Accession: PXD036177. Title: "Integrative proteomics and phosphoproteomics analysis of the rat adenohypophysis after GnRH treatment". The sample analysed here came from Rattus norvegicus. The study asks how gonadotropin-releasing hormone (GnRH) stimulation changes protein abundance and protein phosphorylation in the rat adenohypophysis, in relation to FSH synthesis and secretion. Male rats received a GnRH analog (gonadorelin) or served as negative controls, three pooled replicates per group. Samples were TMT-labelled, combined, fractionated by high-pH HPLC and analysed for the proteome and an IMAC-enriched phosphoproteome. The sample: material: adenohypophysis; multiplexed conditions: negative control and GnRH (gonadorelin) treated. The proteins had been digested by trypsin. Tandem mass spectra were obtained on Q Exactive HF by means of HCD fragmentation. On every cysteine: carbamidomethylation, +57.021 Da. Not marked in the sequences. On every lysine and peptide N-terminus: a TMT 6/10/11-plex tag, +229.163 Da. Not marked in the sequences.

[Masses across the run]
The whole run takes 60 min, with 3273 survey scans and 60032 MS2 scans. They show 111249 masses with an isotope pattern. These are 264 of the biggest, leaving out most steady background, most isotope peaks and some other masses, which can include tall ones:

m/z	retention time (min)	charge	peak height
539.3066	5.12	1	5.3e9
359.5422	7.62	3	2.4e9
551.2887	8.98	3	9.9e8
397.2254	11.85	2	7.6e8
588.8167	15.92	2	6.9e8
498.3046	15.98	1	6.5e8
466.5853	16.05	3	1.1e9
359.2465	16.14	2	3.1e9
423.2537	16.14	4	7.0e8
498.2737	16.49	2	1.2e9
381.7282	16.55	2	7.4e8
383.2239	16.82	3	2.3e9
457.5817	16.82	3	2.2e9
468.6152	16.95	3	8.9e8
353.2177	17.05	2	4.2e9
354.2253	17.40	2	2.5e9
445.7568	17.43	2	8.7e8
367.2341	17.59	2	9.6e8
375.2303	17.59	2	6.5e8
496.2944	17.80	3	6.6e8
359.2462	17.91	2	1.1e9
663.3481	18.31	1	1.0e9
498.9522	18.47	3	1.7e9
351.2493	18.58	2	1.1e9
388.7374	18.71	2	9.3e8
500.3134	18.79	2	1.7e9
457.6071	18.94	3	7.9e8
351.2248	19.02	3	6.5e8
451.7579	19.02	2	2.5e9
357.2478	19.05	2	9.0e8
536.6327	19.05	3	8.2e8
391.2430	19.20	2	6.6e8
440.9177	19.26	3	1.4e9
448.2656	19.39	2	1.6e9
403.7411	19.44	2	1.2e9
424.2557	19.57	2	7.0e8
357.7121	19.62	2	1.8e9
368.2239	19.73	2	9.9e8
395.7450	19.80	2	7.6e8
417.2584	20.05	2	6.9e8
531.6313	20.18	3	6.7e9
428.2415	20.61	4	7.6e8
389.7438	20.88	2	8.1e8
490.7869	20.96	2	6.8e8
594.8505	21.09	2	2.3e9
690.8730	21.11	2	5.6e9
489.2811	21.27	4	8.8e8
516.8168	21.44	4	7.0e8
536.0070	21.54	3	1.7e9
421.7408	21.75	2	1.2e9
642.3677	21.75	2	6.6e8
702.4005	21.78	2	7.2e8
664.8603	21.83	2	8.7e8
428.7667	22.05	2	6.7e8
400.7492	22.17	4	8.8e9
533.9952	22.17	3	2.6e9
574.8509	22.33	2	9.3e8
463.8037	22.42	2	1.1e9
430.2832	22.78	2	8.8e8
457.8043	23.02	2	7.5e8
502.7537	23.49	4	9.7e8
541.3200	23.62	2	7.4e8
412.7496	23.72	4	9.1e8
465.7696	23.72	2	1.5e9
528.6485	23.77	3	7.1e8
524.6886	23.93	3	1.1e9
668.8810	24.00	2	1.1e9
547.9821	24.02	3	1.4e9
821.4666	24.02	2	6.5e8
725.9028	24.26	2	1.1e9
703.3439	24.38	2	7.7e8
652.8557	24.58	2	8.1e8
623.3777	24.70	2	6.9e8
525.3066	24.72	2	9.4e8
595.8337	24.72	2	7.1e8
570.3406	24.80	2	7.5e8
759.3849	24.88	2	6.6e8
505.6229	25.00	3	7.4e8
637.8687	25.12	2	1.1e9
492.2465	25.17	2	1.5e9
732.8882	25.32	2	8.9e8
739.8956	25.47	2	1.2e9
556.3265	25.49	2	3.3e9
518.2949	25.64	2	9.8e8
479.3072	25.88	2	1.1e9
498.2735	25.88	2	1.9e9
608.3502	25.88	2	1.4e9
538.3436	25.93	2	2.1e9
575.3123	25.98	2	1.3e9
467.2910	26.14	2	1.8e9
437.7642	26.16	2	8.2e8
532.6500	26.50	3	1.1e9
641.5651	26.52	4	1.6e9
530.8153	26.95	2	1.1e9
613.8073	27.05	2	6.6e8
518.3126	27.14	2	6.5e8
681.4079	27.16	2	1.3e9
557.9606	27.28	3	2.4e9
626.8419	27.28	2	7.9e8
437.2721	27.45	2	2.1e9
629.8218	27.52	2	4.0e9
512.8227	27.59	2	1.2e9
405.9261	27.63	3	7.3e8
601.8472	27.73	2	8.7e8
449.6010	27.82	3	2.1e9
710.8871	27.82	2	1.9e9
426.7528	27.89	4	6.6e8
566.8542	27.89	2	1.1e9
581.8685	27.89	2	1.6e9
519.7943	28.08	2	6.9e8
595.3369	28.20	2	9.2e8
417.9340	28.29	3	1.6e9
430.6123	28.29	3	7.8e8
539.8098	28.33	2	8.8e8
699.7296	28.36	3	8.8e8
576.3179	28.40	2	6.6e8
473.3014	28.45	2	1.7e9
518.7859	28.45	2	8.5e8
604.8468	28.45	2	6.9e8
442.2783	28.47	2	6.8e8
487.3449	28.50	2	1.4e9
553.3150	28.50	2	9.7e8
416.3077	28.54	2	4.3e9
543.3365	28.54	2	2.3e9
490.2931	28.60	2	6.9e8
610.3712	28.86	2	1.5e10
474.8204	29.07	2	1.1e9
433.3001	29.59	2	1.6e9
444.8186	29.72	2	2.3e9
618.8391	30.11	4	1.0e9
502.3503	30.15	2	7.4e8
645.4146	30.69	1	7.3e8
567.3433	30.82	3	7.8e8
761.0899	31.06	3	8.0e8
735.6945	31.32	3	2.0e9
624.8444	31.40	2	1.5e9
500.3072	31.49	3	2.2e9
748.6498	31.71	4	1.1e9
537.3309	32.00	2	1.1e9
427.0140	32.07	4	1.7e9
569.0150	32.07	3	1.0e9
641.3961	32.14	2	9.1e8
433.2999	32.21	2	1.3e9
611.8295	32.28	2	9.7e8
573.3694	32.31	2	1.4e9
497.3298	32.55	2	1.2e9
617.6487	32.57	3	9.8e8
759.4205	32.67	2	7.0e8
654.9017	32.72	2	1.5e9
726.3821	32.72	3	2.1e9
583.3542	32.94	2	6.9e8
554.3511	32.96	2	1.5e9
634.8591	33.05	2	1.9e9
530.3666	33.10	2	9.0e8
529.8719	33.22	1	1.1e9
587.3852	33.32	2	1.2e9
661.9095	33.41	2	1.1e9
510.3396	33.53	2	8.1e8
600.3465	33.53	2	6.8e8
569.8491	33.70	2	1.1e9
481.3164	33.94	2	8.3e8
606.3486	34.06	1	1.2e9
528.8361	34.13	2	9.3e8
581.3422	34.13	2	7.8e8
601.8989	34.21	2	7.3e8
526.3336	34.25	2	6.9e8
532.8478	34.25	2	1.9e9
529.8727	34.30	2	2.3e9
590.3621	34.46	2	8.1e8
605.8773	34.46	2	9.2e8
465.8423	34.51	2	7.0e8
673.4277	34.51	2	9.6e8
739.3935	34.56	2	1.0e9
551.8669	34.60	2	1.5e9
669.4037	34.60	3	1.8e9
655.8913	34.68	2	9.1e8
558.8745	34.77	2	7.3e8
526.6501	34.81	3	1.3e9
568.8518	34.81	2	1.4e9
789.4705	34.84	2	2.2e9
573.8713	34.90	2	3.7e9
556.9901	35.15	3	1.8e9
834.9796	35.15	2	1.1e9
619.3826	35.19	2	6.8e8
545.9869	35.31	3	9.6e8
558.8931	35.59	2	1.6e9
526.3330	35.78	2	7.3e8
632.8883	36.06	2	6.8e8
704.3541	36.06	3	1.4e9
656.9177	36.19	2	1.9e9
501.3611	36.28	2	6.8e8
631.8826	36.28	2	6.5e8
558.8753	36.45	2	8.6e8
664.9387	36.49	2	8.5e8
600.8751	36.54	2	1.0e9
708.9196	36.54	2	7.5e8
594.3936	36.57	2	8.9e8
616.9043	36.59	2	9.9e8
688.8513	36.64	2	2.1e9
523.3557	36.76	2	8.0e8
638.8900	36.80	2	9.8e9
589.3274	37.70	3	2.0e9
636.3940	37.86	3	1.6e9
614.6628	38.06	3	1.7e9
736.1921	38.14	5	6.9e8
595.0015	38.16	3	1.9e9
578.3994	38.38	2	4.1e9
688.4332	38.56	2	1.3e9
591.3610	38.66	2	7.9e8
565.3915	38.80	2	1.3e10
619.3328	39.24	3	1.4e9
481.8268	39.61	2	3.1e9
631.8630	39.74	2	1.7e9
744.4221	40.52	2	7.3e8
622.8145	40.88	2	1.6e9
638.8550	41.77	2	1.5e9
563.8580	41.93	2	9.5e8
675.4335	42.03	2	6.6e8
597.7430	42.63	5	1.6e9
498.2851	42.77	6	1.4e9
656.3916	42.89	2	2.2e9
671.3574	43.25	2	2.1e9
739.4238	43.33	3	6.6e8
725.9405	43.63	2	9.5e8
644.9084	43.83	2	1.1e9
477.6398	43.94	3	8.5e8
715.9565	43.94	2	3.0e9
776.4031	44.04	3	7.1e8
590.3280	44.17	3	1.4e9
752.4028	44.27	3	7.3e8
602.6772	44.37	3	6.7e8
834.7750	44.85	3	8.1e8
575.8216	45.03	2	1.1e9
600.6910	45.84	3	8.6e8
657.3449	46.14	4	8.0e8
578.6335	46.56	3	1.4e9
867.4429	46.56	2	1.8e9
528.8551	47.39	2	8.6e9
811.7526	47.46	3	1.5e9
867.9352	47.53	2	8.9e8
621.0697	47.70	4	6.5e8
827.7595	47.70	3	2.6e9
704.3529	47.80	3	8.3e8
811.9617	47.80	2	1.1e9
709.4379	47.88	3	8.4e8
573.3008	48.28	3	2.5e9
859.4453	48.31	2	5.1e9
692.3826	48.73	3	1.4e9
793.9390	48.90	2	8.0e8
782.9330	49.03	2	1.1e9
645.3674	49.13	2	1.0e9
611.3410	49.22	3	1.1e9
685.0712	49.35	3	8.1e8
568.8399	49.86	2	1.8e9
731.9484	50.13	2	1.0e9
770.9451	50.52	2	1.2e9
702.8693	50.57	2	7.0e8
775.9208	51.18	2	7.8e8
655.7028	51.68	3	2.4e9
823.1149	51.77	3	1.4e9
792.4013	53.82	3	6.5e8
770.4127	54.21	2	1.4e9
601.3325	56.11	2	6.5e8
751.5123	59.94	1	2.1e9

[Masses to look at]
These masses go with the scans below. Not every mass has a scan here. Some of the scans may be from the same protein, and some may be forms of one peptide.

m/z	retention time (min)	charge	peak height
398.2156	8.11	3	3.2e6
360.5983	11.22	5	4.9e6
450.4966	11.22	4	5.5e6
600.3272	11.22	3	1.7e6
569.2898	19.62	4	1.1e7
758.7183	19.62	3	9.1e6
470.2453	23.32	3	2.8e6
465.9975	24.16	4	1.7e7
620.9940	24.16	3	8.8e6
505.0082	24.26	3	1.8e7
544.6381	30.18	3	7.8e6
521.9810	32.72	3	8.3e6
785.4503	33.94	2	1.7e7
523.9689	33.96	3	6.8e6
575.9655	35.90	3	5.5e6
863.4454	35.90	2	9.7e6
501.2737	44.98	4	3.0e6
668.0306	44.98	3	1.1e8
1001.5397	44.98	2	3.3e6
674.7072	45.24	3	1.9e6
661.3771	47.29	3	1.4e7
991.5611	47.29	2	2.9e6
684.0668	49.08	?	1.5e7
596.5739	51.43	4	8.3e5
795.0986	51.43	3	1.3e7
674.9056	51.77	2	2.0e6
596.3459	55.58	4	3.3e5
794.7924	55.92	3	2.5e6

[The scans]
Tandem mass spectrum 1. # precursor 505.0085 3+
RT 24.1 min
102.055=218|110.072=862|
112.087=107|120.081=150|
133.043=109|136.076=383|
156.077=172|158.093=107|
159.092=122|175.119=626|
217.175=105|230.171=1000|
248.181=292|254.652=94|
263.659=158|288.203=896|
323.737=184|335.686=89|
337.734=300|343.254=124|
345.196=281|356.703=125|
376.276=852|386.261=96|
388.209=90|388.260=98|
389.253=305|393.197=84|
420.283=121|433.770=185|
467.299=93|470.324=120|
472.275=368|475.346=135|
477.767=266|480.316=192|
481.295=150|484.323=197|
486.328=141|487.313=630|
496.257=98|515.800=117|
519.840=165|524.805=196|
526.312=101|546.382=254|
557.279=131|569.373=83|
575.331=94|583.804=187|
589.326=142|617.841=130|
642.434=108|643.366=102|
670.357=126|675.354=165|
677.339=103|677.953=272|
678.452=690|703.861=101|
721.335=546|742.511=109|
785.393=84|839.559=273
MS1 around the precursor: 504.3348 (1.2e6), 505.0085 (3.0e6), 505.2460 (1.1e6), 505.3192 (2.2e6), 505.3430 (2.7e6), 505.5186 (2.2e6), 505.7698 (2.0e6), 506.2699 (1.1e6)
What each peak is: 230.17 = cleaved tag, 337.73 = b2^2, 376.28 = y1, 386.26 = b3^2, 420.28 = y6^2, 475.35 = y2, 484.32 = b5^2, 519.84 = b6^2, 546.38 = y3, 569.37 = b7^2, 742.51 = y5, 839.56 = y6
Best match: SKPPVAVK, 95%

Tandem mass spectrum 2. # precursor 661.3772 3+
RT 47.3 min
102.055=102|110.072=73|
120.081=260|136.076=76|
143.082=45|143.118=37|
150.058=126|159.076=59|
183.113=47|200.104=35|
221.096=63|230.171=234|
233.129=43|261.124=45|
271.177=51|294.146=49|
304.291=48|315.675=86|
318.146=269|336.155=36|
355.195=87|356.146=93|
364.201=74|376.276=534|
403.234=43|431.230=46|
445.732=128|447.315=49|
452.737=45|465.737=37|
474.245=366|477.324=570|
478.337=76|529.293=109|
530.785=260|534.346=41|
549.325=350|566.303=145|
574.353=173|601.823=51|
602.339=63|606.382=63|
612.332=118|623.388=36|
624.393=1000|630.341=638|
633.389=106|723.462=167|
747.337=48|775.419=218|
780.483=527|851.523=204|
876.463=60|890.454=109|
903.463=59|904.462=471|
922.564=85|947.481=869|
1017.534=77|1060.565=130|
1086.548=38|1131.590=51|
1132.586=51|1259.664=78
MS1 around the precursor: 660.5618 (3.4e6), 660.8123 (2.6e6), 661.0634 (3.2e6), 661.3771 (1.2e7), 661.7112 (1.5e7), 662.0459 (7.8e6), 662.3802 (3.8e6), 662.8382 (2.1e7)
What each peak is: 120.08 = imm. F, 136.08 = imm. Y, 143.08 = internal AA, 200.10 = internal AAG, 230.17 = cleaved tag, 233.13 = internal PY-CO, 261.12 = internal PY, 318.15 = internal PYG, 376.28 = y1, 431.23 = internal PYGL, 477.32 = y2, 529.29 = b3, 606.38 = y3-H2O, 612.33 = b4-H2O, 624.39 = y3, 630.34 = b4, 723.46 = y4, 780.48 = y5, 851.52 = y6, 890.45 = b6, 922.56 = y7, 947.48 = b7, 1060.57 = b8, 1259.66 = b11
Best match: ANNTPYGLAAGVFTK, 99%

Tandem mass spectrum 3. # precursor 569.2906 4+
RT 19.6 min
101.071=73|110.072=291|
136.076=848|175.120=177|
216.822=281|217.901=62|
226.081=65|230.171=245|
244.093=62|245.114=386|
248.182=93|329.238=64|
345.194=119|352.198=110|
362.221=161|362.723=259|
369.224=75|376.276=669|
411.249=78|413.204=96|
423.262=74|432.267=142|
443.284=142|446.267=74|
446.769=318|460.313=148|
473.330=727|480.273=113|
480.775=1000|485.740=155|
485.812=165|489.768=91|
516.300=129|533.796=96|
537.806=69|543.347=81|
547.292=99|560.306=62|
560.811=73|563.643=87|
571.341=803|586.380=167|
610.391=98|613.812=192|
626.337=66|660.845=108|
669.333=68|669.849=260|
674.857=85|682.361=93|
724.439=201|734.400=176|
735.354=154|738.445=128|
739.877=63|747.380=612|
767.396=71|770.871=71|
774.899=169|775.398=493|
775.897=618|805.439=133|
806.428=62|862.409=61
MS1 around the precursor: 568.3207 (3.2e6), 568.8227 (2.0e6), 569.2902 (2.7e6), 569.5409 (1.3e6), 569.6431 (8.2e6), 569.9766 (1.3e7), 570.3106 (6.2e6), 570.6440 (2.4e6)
What each peak is: 101.07 = imm. Q, 110.07 = imm. H, 136.08 = imm. Y, 230.17 = cleaved tag, 329.24 = b1, 376.28 = y1, 443.28 = b2, 473.33 = y2, 489.77 = y6-NH3^2, 533.80 = y7^2, 543.35 = a3, 571.34 = b3, 610.39 = y3, 613.81 = y8^2, 669.33 = y9-H2O^2, 734.40 = b4, 735.35 = y10^2, 738.45 = y4, 770.87 = y11^2, 805.44 = b5
Best match: VNQYANECAQEQHPK, 99%

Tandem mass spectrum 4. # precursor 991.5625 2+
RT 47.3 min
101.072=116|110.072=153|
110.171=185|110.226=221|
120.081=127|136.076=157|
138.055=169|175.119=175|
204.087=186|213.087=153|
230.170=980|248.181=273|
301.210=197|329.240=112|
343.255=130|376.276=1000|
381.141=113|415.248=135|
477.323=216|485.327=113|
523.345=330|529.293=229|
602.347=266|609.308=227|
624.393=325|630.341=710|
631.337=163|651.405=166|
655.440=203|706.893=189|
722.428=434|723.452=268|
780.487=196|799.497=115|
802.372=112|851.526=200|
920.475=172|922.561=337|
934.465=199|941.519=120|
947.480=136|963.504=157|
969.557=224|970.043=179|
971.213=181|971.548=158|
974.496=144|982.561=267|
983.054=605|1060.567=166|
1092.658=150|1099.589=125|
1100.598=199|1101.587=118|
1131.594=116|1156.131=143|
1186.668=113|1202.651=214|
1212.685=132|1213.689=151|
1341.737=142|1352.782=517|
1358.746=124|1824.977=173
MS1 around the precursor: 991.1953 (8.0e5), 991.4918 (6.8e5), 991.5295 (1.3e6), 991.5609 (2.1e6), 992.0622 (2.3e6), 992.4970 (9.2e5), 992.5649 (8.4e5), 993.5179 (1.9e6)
Same neutral mass as scan 2, in a different charge state and at about the same time. Shared peaks include that scan's b8, y1, y2, y3, y4, y5, y6 and y7.
What each peak is: 120.08 = imm. F, 136.08 = imm. Y, 230.17 = cleaved tag, 301.21 = b1, 376.28 = y1, 415.25 = b2, 477.32 = y2, 529.29 = b3, 602.35 = a4, 624.39 = y3, 630.34 = b4, 723.45 = y4, 780.49 = y5, 851.53 = y6, 922.56 = y7, 947.48 = b7, 982.56 = prec-H2O^2, 983.05 = prec-NH3^2, 1060.57 = b8, 1092.66 = y9, 1131.59 = b9, 1202.65 = b10, 1352.78 = y11, 1358.75 = b12
Best match: ANNTPYGLAAGVFTK, 99%

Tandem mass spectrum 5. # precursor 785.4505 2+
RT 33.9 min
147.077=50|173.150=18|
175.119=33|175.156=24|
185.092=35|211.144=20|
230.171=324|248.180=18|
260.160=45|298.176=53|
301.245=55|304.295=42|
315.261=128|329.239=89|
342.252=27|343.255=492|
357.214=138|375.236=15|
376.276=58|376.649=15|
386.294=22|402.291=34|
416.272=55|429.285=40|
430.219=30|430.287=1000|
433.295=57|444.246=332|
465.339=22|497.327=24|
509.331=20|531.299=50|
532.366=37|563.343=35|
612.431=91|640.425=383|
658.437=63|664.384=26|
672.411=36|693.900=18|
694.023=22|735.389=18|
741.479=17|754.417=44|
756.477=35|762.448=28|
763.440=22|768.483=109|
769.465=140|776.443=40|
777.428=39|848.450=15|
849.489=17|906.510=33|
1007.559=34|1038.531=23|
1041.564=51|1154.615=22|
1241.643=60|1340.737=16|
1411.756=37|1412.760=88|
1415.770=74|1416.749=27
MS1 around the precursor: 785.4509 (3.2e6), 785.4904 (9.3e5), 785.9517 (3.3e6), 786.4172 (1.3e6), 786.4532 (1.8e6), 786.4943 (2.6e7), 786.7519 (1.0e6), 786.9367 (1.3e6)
What each peak is: 230.17 = cleaved tag, 301.25 = a1, 329.24 = b1, 376.28 = y1, 416.27 = b2, 433.30 = y2, 532.37 = y3, 563.34 = b3, 664.38 = b4, 762.45 = y5, 776.44 = prec-H2O^2, 849.49 = y6, 906.51 = y7, 1007.56 = y8, 1038.53 = b8, 1154.62 = y9, 1241.64 = y10
Best match: VSFTGSTEVGK, 90%

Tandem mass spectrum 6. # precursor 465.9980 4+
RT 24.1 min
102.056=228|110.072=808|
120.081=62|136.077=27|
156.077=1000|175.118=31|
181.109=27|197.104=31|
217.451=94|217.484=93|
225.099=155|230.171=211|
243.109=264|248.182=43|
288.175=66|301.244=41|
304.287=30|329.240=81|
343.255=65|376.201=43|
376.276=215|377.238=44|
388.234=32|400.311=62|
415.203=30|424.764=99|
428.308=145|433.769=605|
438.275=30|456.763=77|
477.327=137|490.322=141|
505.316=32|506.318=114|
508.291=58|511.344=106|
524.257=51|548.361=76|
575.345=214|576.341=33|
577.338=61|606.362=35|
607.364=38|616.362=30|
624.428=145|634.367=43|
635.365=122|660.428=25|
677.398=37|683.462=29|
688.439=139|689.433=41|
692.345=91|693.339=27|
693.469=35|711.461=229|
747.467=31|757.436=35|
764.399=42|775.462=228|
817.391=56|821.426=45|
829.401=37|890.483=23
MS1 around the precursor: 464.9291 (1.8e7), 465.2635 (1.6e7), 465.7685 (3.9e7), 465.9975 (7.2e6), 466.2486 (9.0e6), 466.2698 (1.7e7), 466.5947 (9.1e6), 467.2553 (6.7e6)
What each peak is: 102.06 = imm. E, 110.07 = imm. H, 120.08 = imm. F, 230.17 = cleaved tag, 376.28 = y1, 377.24 = b1, 415.20 = b5^2, 477.33 = y2, 524.26 = b7^2, 548.36 = y3, 677.40 = y4, 692.35 = b4, 829.40 = b5
Best match: FAEDHFAHEATK, 99%

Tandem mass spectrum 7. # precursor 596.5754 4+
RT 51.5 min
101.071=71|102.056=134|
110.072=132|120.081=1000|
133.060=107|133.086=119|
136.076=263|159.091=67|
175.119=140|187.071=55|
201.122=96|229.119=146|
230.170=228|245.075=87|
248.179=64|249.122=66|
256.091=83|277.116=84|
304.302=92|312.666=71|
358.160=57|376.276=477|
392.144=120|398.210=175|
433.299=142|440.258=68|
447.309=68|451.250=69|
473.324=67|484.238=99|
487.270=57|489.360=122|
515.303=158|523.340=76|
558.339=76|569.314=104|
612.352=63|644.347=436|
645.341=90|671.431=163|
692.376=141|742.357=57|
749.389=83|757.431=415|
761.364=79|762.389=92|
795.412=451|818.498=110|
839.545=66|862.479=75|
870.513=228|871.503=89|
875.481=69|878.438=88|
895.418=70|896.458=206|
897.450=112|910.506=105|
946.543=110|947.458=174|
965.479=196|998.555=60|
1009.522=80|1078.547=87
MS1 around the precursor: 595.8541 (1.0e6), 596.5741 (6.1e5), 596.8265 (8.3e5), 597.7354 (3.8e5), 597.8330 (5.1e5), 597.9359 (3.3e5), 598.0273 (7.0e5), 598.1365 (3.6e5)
What each peak is: 102.06 = imm. E, 110.07 = imm. H, 120.08 = imm. F, 175.12 = y1, 230.17 = cleaved tag, 358.16 = internal DEL, 392.14 = internal FED, 398.21 = y7^2, 515.30 = b3, 569.31 = y5, 644.35 = b4, 757.43 = b5, 795.41 = y7, 870.51 = b6, 896.46 = y8
Best match: VADELLFEDLLTPEGSHIR, 90%

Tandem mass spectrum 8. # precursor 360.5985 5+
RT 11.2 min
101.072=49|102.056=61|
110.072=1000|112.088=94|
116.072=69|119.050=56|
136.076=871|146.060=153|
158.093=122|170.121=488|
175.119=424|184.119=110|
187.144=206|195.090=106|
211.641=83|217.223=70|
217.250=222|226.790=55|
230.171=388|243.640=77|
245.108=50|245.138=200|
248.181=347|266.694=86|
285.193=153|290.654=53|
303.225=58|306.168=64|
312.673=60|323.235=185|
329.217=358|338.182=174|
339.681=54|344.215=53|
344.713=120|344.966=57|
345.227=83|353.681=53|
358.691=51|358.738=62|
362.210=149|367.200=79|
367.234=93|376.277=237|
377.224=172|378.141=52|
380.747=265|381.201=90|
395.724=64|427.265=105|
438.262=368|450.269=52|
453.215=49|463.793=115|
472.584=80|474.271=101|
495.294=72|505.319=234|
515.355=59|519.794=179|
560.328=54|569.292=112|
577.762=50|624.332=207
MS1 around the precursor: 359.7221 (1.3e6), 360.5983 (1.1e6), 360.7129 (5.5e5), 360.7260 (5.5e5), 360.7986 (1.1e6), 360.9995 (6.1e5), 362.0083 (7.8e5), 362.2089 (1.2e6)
What each peak is: 101.07 = imm. Q, 102.06 = imm. E, 110.07 = imm. H, 112.09 = imm. R-NH3, 136.08 = imm. Y, 158.09 = y1-NH3, 175.12 = y1, 184.12 = b1^2, 230.17 = cleaved tag, 266.69 = y2^2, 312.67 = b3^2, 323.24 = y3^2, 367.23 = b1, 380.75 = y4^2, 381.20 = b4^2, 438.26 = y5^2, 495.29 = b2, 515.36 = y2-NH3, 519.79 = y6^2, 577.76 = b7^2, 624.33 = b3
Best match: HQEHYDDIKR, 99%

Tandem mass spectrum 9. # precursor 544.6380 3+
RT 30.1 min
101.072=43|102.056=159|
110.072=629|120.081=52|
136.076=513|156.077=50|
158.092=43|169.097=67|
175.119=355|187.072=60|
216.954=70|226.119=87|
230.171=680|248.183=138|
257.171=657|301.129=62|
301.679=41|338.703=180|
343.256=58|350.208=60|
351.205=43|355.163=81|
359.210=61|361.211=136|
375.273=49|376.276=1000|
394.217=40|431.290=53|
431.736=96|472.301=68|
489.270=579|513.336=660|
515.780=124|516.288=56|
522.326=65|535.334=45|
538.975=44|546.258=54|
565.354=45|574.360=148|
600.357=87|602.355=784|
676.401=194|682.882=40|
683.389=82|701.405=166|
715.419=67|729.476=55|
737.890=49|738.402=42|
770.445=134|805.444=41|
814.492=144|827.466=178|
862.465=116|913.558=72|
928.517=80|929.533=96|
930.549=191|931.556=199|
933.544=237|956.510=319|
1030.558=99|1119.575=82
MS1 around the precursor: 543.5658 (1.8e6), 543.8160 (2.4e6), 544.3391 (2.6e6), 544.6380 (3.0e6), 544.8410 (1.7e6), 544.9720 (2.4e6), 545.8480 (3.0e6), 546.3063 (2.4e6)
What each peak is: 101.07 = imm. Q, 102.06 = imm. E, 110.07 = imm. H, 136.08 = imm. Y, 169.10 = internal PA, 187.07 = internal GE, 226.12 = internal PAG, 230.17 = cleaved tag, 257.17 = y2^2, 301.13 = internal YH, 338.70 = y3^2, 355.16 = internal PAGE, 361.21 = b1, 376.28 = y1, 394.22 = y4-H2O^2, 431.74 = y5^2, 489.27 = b2, 513.34 = y2, 515.78 = y7^2, 574.36 = a3, 602.36 = b3, 676.40 = y3, 770.45 = b5, 805.44 = y4, 827.47 = b6, 862.47 = y5, 928.52 = a7, 956.51 = b7, 1030.56 = y7, 1119.58 = b8
Best match: MQLPAGEYHK, 99%

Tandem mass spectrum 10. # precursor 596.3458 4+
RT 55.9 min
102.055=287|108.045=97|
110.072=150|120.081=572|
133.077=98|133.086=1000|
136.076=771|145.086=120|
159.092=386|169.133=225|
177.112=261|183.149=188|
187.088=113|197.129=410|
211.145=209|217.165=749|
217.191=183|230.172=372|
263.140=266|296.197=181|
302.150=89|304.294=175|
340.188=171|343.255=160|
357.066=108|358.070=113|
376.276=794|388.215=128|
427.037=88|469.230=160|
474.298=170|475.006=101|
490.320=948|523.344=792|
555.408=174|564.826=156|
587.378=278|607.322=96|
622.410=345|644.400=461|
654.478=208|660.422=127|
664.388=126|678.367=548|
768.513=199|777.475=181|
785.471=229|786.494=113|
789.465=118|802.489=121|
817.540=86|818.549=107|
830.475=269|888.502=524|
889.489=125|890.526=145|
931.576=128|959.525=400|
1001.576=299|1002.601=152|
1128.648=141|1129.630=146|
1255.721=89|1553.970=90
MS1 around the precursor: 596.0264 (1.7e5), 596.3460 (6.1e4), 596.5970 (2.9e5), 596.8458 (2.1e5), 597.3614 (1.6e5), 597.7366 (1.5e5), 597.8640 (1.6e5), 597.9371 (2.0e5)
What each peak is: 102.06 = imm. E, 159.09 = imm. W, 230.17 = cleaved tag, 296.20 = internal PVV, 340.19 = internal PLE, 343.26 = b1, 376.28 = y1, 469.23 = internal PLEE, 474.30 = b2, 490.32 = y2, 564.83 = y8^2, 587.38 = b3, 644.40 = b4, 660.42 = y4, 789.47 = y5, 802.49 = a5, 830.48 = b5, 889.49 = y14-H2O^2, 959.53 = b6, 1128.65 = y8
Best match: LMLGWEPVVPLEEGLNK, 99%

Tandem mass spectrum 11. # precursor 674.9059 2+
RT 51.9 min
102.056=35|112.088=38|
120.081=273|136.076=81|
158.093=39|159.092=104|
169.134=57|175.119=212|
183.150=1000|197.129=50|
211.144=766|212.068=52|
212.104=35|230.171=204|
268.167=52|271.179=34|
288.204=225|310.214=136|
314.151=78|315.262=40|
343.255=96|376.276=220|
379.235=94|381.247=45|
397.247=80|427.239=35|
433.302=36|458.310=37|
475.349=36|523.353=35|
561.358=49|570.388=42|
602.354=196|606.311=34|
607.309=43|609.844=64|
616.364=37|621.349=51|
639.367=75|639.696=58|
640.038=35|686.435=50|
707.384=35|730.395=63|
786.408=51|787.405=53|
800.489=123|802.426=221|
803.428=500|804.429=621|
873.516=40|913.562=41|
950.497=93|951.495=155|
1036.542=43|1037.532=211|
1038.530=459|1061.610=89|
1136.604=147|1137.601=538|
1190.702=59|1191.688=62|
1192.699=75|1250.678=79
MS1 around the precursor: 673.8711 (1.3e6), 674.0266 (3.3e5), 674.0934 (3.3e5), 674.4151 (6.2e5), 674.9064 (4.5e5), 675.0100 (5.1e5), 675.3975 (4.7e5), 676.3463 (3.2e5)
What each peak is: 112.09 = imm. R-NH3, 136.08 = imm. Y, 158.09 = y1-NH3, 175.12 = y1, 230.17 = cleaved tag, 271.18 = y2-NH3, 288.20 = y2, 315.26 = a1, 343.26 = b1, 621.35 = b3, 1061.61 = b7
Best match: LYDLVIDLR, 65%

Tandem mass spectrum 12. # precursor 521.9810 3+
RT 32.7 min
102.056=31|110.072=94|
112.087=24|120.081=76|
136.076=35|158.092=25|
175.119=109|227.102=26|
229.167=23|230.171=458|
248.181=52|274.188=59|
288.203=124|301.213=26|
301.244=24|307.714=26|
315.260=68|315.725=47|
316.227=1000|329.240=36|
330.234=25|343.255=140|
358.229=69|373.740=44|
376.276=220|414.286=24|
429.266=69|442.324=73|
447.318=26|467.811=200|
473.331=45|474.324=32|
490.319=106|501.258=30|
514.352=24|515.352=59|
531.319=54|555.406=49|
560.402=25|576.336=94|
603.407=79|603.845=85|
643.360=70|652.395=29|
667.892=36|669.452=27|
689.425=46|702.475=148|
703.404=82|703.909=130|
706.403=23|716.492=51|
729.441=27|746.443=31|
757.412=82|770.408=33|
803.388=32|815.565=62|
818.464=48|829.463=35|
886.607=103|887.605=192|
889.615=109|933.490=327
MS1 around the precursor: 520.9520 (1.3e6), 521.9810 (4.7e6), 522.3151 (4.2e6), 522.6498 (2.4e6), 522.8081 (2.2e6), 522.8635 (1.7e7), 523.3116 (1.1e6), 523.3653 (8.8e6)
What each peak is: 102.06 = imm. E, 112.09 = imm. R-NH3, 120.08 = imm. F, 230.17 = cleaved tag, 307.71 = y3-NH3^2, 316.23 = y3^2, 330.23 = a1, 358.23 = b1, 373.74 = y4^2, 376.28 = y1, 429.27 = b2, 515.35 = y2-NH3, 576.34 = b3, 689.43 = b4, 729.44 = y4-NH3, 818.46 = b5, 933.49 = b6
Best match: QAFLEDVRK, 99%

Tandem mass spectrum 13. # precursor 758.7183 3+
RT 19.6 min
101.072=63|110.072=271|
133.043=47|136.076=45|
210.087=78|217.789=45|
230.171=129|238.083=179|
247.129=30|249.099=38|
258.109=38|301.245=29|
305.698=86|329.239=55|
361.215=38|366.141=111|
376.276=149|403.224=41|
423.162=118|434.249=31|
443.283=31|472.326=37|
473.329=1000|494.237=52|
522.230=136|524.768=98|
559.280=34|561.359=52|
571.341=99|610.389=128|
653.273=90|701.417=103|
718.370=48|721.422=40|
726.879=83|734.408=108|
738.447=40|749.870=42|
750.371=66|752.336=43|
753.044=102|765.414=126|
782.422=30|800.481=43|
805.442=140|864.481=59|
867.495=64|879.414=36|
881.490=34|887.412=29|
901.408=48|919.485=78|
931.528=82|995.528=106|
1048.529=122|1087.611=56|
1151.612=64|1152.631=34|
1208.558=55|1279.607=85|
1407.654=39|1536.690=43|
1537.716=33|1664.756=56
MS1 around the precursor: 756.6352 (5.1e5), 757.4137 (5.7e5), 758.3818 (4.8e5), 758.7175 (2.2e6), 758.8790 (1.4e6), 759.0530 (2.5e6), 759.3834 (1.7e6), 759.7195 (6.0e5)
The same neutral mass as scan 3, in a different charge state and at about the same time. Shared peaks include that scan's b2, b3, b4, b5, y1, y2, y3 and y4.
What each peak is: 101.07 = imm. Q, 110.07 = imm. H, 133.04 = imm. C(cam), 136.08 = imm. Y, 230.17 = cleaved tag, 258.11 = internal QE, 301.25 = a1, 305.70 = y3^2, 329.24 = b1, 361.22 = y4-NH3^2, 376.28 = y1, 434.25 = y5^2, 443.28 = b2, 473.33 = y2, 571.34 = b3, 610.39 = y3, 721.42 = y4-NH3, 734.41 = b4, 738.45 = y4, 753.04 = prec-NH3^3, 805.44 = b5, 867.50 = y5, 901.41 = b13^2, 919.49 = b6, 1048.53 = b7, 1208.56 = b8, 1279.61 = b9, 1407.65 = b10, 1536.69 = b11, 1664.76 = b12
Best match: VNQYANECAQEQHPK, 99%

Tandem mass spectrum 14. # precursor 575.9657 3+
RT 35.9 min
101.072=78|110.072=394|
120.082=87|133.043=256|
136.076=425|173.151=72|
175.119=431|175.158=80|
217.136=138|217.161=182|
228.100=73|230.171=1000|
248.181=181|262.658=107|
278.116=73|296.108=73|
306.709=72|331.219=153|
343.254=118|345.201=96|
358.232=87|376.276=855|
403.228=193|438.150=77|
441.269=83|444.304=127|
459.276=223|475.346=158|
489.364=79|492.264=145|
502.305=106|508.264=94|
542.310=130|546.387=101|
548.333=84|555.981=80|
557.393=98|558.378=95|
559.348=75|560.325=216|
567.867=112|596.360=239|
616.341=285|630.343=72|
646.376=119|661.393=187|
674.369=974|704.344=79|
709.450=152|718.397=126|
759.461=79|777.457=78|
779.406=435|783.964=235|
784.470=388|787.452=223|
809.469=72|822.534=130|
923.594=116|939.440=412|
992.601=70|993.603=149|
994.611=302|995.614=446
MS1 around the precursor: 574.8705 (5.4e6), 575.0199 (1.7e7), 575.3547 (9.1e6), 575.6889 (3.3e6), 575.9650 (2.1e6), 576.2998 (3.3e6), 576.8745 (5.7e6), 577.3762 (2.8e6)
What each peak is: 133.04 = imm. C(cam), 136.08 = imm. Y, 175.12 = y1, 230.17 = cleaved tag, 358.23 = b2, 403.23 = y3, 441.27 = b3-H2O, 459.28 = b3, 502.31 = y4, 542.31 = b4-H2O, 560.33 = b4, 616.34 = y5, 646.38 = a5, 674.37 = b5, 759.46 = a6, 779.41 = y6, 787.45 = b6, 939.44 = y7
Best match: GATTNICYNVLDR, 99%

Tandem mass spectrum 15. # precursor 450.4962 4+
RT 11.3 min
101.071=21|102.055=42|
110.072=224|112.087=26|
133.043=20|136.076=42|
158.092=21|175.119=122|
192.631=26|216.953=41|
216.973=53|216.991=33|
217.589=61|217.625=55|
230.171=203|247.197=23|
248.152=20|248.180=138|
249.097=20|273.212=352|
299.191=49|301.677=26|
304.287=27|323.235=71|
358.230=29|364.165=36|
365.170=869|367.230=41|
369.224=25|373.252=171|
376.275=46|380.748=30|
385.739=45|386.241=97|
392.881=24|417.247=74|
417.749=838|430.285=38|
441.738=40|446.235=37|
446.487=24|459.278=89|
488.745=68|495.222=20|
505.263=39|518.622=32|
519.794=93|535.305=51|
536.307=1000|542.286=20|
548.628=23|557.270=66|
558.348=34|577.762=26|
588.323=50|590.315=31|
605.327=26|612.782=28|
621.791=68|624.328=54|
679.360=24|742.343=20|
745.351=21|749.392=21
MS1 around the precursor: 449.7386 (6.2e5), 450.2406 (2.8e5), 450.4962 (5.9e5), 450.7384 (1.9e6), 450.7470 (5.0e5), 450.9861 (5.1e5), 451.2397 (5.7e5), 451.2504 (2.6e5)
The same neutral mass as scan 8, in a different charge state and at about the same time. The peaks in common include that scan's b1, b3, b7^2, y1, y3^2, y4^2 and y6^2.
What each peak is: 101.07 = imm. Q, 102.06 = imm. E, 110.07 = imm. H, 112.09 = imm. R-NH3, 136.08 = imm. Y, 158.09 = y1-NH3, 175.12 = y1, 230.17 = cleaved tag, 248.15 = b2^2, 323.24 = y3^2, 367.23 = b1, 380.75 = y4^2, 446.24 = prec-NH3^4, 446.49 = prec-NH3^4 M+1, 519.79 = y6^2, 542.29 = b9^3, 577.76 = b7^2, 588.32 = y7^2, 624.33 = b3
Best match: HQEHYDDIKR, 90%

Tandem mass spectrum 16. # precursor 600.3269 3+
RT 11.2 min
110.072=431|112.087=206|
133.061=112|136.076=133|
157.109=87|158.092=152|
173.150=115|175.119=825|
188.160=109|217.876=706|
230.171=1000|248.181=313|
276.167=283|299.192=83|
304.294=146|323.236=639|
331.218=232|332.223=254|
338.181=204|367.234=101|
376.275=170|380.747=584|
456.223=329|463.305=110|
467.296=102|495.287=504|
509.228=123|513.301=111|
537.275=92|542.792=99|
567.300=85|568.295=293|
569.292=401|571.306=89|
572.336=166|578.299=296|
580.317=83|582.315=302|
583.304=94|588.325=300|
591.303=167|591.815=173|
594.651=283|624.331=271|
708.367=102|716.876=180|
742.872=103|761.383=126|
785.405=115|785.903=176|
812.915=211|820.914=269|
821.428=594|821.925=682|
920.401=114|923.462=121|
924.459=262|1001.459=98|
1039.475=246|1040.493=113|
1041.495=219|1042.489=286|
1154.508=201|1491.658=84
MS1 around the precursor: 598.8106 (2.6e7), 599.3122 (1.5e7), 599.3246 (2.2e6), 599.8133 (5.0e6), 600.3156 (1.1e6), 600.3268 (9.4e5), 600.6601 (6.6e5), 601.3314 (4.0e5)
Same neutral mass as scan 8, in a different charge state and at about the same time. Recurring here: that scan's b1, b2, b3, y1, y3^2 and y4^2.
What each peak is: 110.07 = imm. H, 112.09 = imm. R-NH3, 136.08 = imm. Y, 157.11 = y1-H2O, 158.09 = y1-NH3, 175.12 = y1, 230.17 = cleaved tag, 323.24 = y3^2, 367.23 = b1, 380.75 = y4^2, 467.30 = a2, 495.29 = b2, 588.33 = y7^2, 594.65 = prec-NH3^3, 624.33 = b3, 708.37 = y9-NH3^2, 716.88 = y9^2, 761.38 = b4, 812.92 = b9^2, 924.46 = b5, 1039.48 = b6, 1154.51 = b7
Best match: HQEHYDDIKR, 99%

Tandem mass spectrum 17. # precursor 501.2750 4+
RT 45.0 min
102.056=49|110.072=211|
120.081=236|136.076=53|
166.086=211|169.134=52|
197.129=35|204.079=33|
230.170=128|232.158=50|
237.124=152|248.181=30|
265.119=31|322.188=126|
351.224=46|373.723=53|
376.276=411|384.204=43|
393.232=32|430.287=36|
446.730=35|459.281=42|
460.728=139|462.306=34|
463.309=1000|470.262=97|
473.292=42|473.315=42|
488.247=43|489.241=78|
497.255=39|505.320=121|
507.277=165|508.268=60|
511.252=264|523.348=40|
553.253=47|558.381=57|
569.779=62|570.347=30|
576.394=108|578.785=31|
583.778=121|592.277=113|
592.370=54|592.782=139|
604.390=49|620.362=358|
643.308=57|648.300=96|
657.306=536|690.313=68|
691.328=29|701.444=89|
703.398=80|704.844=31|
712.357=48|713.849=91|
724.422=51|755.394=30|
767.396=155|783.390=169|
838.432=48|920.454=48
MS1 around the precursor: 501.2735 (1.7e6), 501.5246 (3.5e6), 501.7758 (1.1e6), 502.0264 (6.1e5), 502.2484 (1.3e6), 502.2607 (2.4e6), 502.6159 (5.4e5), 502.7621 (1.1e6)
What each peak is: 102.06 = imm. E, 110.07 = imm. H, 120.08 = imm. F, 136.08 = imm. Y, 230.17 = cleaved tag, 232.16 = y2^2, 237.12 = internal TY-CO, 265.12 = internal TY, 376.28 = y1, 460.73 = b6^2, 463.31 = y2, 511.25 = b7^2, 558.38 = y3-H2O, 576.39 = y3, 583.78 = b8-H2O^2, 592.78 = b8^2, 648.30 = b9-H2O^2, 657.31 = b9^2, 704.84 = b10-H2O^2, 712.36 = b4, 713.85 = b10^2, 755.39 = a5, 783.39 = b5, 920.45 = b6
Best match: DYFGAHTYELLSK, 99%

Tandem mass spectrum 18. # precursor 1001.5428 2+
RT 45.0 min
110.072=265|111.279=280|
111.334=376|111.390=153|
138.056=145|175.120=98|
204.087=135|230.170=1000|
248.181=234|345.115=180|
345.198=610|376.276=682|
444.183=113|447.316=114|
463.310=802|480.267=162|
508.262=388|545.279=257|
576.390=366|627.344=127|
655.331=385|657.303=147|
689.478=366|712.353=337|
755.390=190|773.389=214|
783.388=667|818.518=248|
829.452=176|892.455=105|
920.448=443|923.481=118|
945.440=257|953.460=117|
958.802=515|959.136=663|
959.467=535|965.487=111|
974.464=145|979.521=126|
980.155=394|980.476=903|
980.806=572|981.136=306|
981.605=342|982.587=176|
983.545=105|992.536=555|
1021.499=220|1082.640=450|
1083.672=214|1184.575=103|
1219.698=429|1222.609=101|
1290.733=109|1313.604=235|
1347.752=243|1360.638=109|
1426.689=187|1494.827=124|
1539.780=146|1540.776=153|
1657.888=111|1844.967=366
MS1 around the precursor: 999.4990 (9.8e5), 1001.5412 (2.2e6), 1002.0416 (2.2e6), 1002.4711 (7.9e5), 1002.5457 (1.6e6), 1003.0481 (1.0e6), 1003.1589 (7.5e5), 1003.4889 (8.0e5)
The same neutral mass as scan 17, in a different charge state and at about the same time. Recurring here: that scan's b4, b5, b6, b9^2, y1, y2 and y3.
What each peak is: 110.07 = imm. H, 230.17 = cleaved tag, 345.20 = b1, 376.28 = y1, 463.31 = y2, 480.27 = a2, 508.26 = b2, 576.39 = y3, 627.34 = a3, 655.33 = b3, 657.30 = b9^2, 689.48 = y4, 712.35 = b4, 755.39 = a5, 783.39 = b5, 818.52 = y5, 829.45 = y12^2, 892.46 = a6, 920.45 = b6, 992.54 = prec-H2O^2, 1021.50 = b7, 1082.64 = y7, 1184.58 = b8, 1219.70 = y8, 1290.73 = y9, 1313.60 = b9, 1347.75 = y10, 1426.69 = b10, 1494.83 = y11, 1539.78 = b11, 1540.78 = b11 M+1, 1657.89 = y12
Best match: DYFGAHTYELLSK, 99%

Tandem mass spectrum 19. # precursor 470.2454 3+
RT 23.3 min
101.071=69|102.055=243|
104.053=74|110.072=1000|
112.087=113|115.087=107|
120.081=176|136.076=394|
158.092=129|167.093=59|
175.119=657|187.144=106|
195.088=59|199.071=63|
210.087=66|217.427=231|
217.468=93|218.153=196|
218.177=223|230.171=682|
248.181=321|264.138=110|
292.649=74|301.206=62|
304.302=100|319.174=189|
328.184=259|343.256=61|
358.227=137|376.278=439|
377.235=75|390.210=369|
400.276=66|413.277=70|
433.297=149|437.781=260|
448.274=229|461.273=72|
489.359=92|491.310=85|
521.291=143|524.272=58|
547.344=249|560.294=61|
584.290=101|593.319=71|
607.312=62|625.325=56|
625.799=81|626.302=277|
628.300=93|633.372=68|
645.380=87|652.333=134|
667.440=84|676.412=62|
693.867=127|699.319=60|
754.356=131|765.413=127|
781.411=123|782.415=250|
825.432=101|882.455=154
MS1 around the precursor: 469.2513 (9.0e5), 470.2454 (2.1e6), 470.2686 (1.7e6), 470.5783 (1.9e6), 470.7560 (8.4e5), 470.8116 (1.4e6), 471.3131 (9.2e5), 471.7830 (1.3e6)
What each peak is: 110.07 = imm. H, 112.09 = imm. R-NH3, 120.08 = imm. F, 136.08 = imm. Y, 158.09 = y1-NH3, 175.12 = y1, 230.17 = cleaved tag, 264.14 = y5^2, 292.65 = y6^2, 319.17 = y3, 377.24 = b1, 390.21 = y4, 448.27 = b2, 547.34 = b3, 584.29 = y6, 699.32 = y7, 825.43 = b5, 882.46 = b6
Best match: FAVYDGHAGSR, 99%

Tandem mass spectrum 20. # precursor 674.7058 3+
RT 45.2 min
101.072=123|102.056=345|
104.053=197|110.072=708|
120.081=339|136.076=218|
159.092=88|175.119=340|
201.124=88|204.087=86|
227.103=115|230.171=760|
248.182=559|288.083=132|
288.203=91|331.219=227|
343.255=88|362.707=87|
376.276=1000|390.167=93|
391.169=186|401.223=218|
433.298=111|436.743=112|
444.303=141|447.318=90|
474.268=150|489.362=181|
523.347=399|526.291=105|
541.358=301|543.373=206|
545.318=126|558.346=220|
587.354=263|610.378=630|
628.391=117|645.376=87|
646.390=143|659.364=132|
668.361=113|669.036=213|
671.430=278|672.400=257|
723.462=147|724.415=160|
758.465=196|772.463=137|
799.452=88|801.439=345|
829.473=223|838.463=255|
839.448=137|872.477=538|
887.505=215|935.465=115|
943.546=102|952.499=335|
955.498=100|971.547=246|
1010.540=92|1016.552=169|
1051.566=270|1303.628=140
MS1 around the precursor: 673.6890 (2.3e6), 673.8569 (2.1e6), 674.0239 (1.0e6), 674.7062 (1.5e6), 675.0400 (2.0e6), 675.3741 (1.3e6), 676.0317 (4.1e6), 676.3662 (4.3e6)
What each peak is: 102.06 = imm. E, 104.05 = imm. M, 110.07 = imm. H, 175.12 = y1, 230.17 = cleaved tag, 331.22 = b1, 362.71 = y6^2, 474.27 = y4, 523.35 = b3-H2O, 526.29 = y9^2, 541.36 = b3, 587.35 = y5, 669.04 = prec-NH3^3, 672.40 = b4, 724.42 = y6, 801.44 = b5, 838.46 = y7, 839.45 = b13^2, 872.48 = b6, 935.47 = y8-NH3, 943.55 = a7, 952.50 = y8, 971.55 = b7, 1051.57 = y9
Best match: TPLMEAVVNNHLEVAR, 99%

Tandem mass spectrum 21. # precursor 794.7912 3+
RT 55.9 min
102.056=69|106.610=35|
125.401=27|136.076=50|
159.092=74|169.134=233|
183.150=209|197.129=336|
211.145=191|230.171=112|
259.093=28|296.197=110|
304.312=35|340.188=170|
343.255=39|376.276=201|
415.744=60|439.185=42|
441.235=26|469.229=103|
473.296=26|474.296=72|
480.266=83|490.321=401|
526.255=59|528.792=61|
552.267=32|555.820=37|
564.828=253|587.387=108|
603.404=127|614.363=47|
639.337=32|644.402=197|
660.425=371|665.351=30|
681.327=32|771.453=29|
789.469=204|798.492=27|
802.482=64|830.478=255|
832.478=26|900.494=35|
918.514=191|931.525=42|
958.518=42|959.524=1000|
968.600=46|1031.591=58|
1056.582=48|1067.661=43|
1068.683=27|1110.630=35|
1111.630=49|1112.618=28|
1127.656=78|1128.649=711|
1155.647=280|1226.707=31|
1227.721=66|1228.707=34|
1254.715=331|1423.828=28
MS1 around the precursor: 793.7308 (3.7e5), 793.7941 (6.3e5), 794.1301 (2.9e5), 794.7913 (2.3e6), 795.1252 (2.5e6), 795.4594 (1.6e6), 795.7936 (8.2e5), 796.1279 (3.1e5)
Same neutral mass as scan 10, at another charge and at about the same time. The peaks in common include scan 10's b5, b6, y1, y2, y4, y5, y8 and y8^2.
What each peak is: 102.06 = imm. E, 159.09 = imm. W, 169.13 = internal PV-CO, 183.15 = internal PL-CO, 197.13 = internal PV, 211.15 = internal PL, 230.17 = cleaved tag, 259.09 = internal EE, 296.20 = internal PVV, 340.19 = internal PLE, 343.26 = b1, 376.28 = y1, 469.23 = internal PLEE, 473.30 = y2-NH3, 474.30 = b2, 490.32 = y2, 526.26 = internal PLEEG, 555.82 = y8-H2O^2, 564.83 = y8^2, 603.40 = y3, 614.36 = y9^2, 639.34 = internal PLEEGL, 644.40 = b4, 660.43 = y4, 771.45 = y5-H2O, 789.47 = y5, 802.48 = a5, 830.48 = b5, 900.49 = y6-H2O, 918.51 = y6, 931.53 = a6, 959.52 = b6, 1031.59 = y7, 1056.58 = b7, 1110.63 = y8-H2O, 1111.63 = y8-NH3, 1127.66 = a8, 1128.65 = y8, 1155.65 = b8, 1227.72 = y9, 1254.72 = b9, 1423.83 = y11
Best match: LMLGWEPVVPLEEGLNK, 99%

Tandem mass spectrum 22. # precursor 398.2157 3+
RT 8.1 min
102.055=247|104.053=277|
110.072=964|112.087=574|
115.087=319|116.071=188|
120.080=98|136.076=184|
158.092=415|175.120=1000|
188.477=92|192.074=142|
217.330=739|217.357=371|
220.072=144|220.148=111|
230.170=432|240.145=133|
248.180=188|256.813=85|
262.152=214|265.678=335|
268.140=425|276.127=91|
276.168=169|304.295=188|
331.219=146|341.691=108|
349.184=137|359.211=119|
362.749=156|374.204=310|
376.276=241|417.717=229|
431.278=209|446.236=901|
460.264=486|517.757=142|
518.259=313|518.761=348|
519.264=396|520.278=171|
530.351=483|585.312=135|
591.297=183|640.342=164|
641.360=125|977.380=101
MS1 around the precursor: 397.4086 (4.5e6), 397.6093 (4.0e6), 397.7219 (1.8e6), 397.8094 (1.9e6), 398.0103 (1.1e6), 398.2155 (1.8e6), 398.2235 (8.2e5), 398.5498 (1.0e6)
What each peak is: 102.06 = imm. E, 104.05 = imm. M, 112.09 = imm. R-NH3, 158.09 = y1-NH3, 175.12 = y1, 230.17 = cleaved tag, 262.15 = y2, 331.22 = a1, 349.18 = y3, 359.21 = b1, 374.20 = b4^2, 417.72 = y7^2, 446.24 = y4, 460.26 = b2, 585.31 = y5-NH3, 591.30 = b3
Best match: ETMRPSSR, 99%

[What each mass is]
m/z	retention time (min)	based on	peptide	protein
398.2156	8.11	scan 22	ETMRPSSR	Ehmt2
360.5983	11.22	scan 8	HQEHYDDIKR	Spta1
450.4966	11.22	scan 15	HQEHYDDIKR	Spta1
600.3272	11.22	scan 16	HQEHYDDIKR	Spta1
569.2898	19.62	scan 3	VNQYANECAQEQHPK	Spta1
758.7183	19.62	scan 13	VNQYANECAQEQHPK	Spta1
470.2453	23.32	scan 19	FAVYDGHAGSR	Ppm1b
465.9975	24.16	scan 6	FAEDHFAHEATK	Spta1
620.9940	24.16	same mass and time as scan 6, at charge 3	FAEDHFAHEATK	Spta1
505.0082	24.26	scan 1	SKPPVAVK	D2hgdh
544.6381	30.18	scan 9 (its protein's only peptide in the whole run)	MQLPAGEYHK	Ggcx (rests on one peptide)
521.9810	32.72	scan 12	QAFLEDVRK	Pgd
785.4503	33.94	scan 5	VSFTGSTEVGK	Aldh1a7
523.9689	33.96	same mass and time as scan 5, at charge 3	VSFTGSTEVGK	Aldh1a7
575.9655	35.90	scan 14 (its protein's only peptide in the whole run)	GATTNICYNVLDR	Acss2 (rests on one peptide)
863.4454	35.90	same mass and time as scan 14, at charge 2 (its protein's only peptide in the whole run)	GATTNICYNVLDR	Acss2 (rests on one peptide)
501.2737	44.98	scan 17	DYFGAHTYELLSK	Pgd
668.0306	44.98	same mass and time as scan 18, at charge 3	DYFGAHTYELLSK	Pgd
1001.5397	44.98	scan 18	DYFGAHTYELLSK	Pgd
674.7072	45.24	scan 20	TPLMEAVVNNHLEVAR	Ehmt2
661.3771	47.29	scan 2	ANNTPYGLAAGVFTK	Aldh1a7
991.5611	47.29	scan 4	ANNTPYGLAAGVFTK	Aldh1a7
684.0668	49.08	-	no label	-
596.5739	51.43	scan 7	VADELLFEDLLTPEGSHIR	Spta1
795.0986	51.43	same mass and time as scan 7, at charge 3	VADELLFEDLLTPEGSHIR	Spta1
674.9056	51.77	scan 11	LYDLVIDLR (uncertain)	D2hgdh, if the peptide is right
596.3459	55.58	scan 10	LMLGWEPVVPLEEGLNK	Uxs1
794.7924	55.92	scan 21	LMLGWEPVVPLEEGLNK	Uxs1

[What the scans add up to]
- Scans 2, 4 and 5: 2 peptides of Aldehyde dehydrogenase, cytosolic 1 (Aldh1a7, P13601). These scans cover residues 242-252 and 421-435 of its 501 residues.
- Scans 3, 6, 7, 8, 13, 15 and 16: 4 peptides of Spectrin alpha chain, erythrocytic 1 (Spta1, D4A678). These scans cover residues 117-128, 215-229, 1138-1156 and 1329-1338 of its 2415 residues.
- Scans 12, 17 and 18: 2 peptides of 6-phosphogluconate dehydrogenase, decarboxylating (Pgd, P85968). These scans cover residues 317-325 and 448-460 of its 483 residues.
- Scans 20 and 22: 2 peptides of Euchromatic histone lysine methyltransferase 2 (Ehmt2, A0ABK0L391). These scans cover residues 641-648 and 894-909 of its 1384 residues.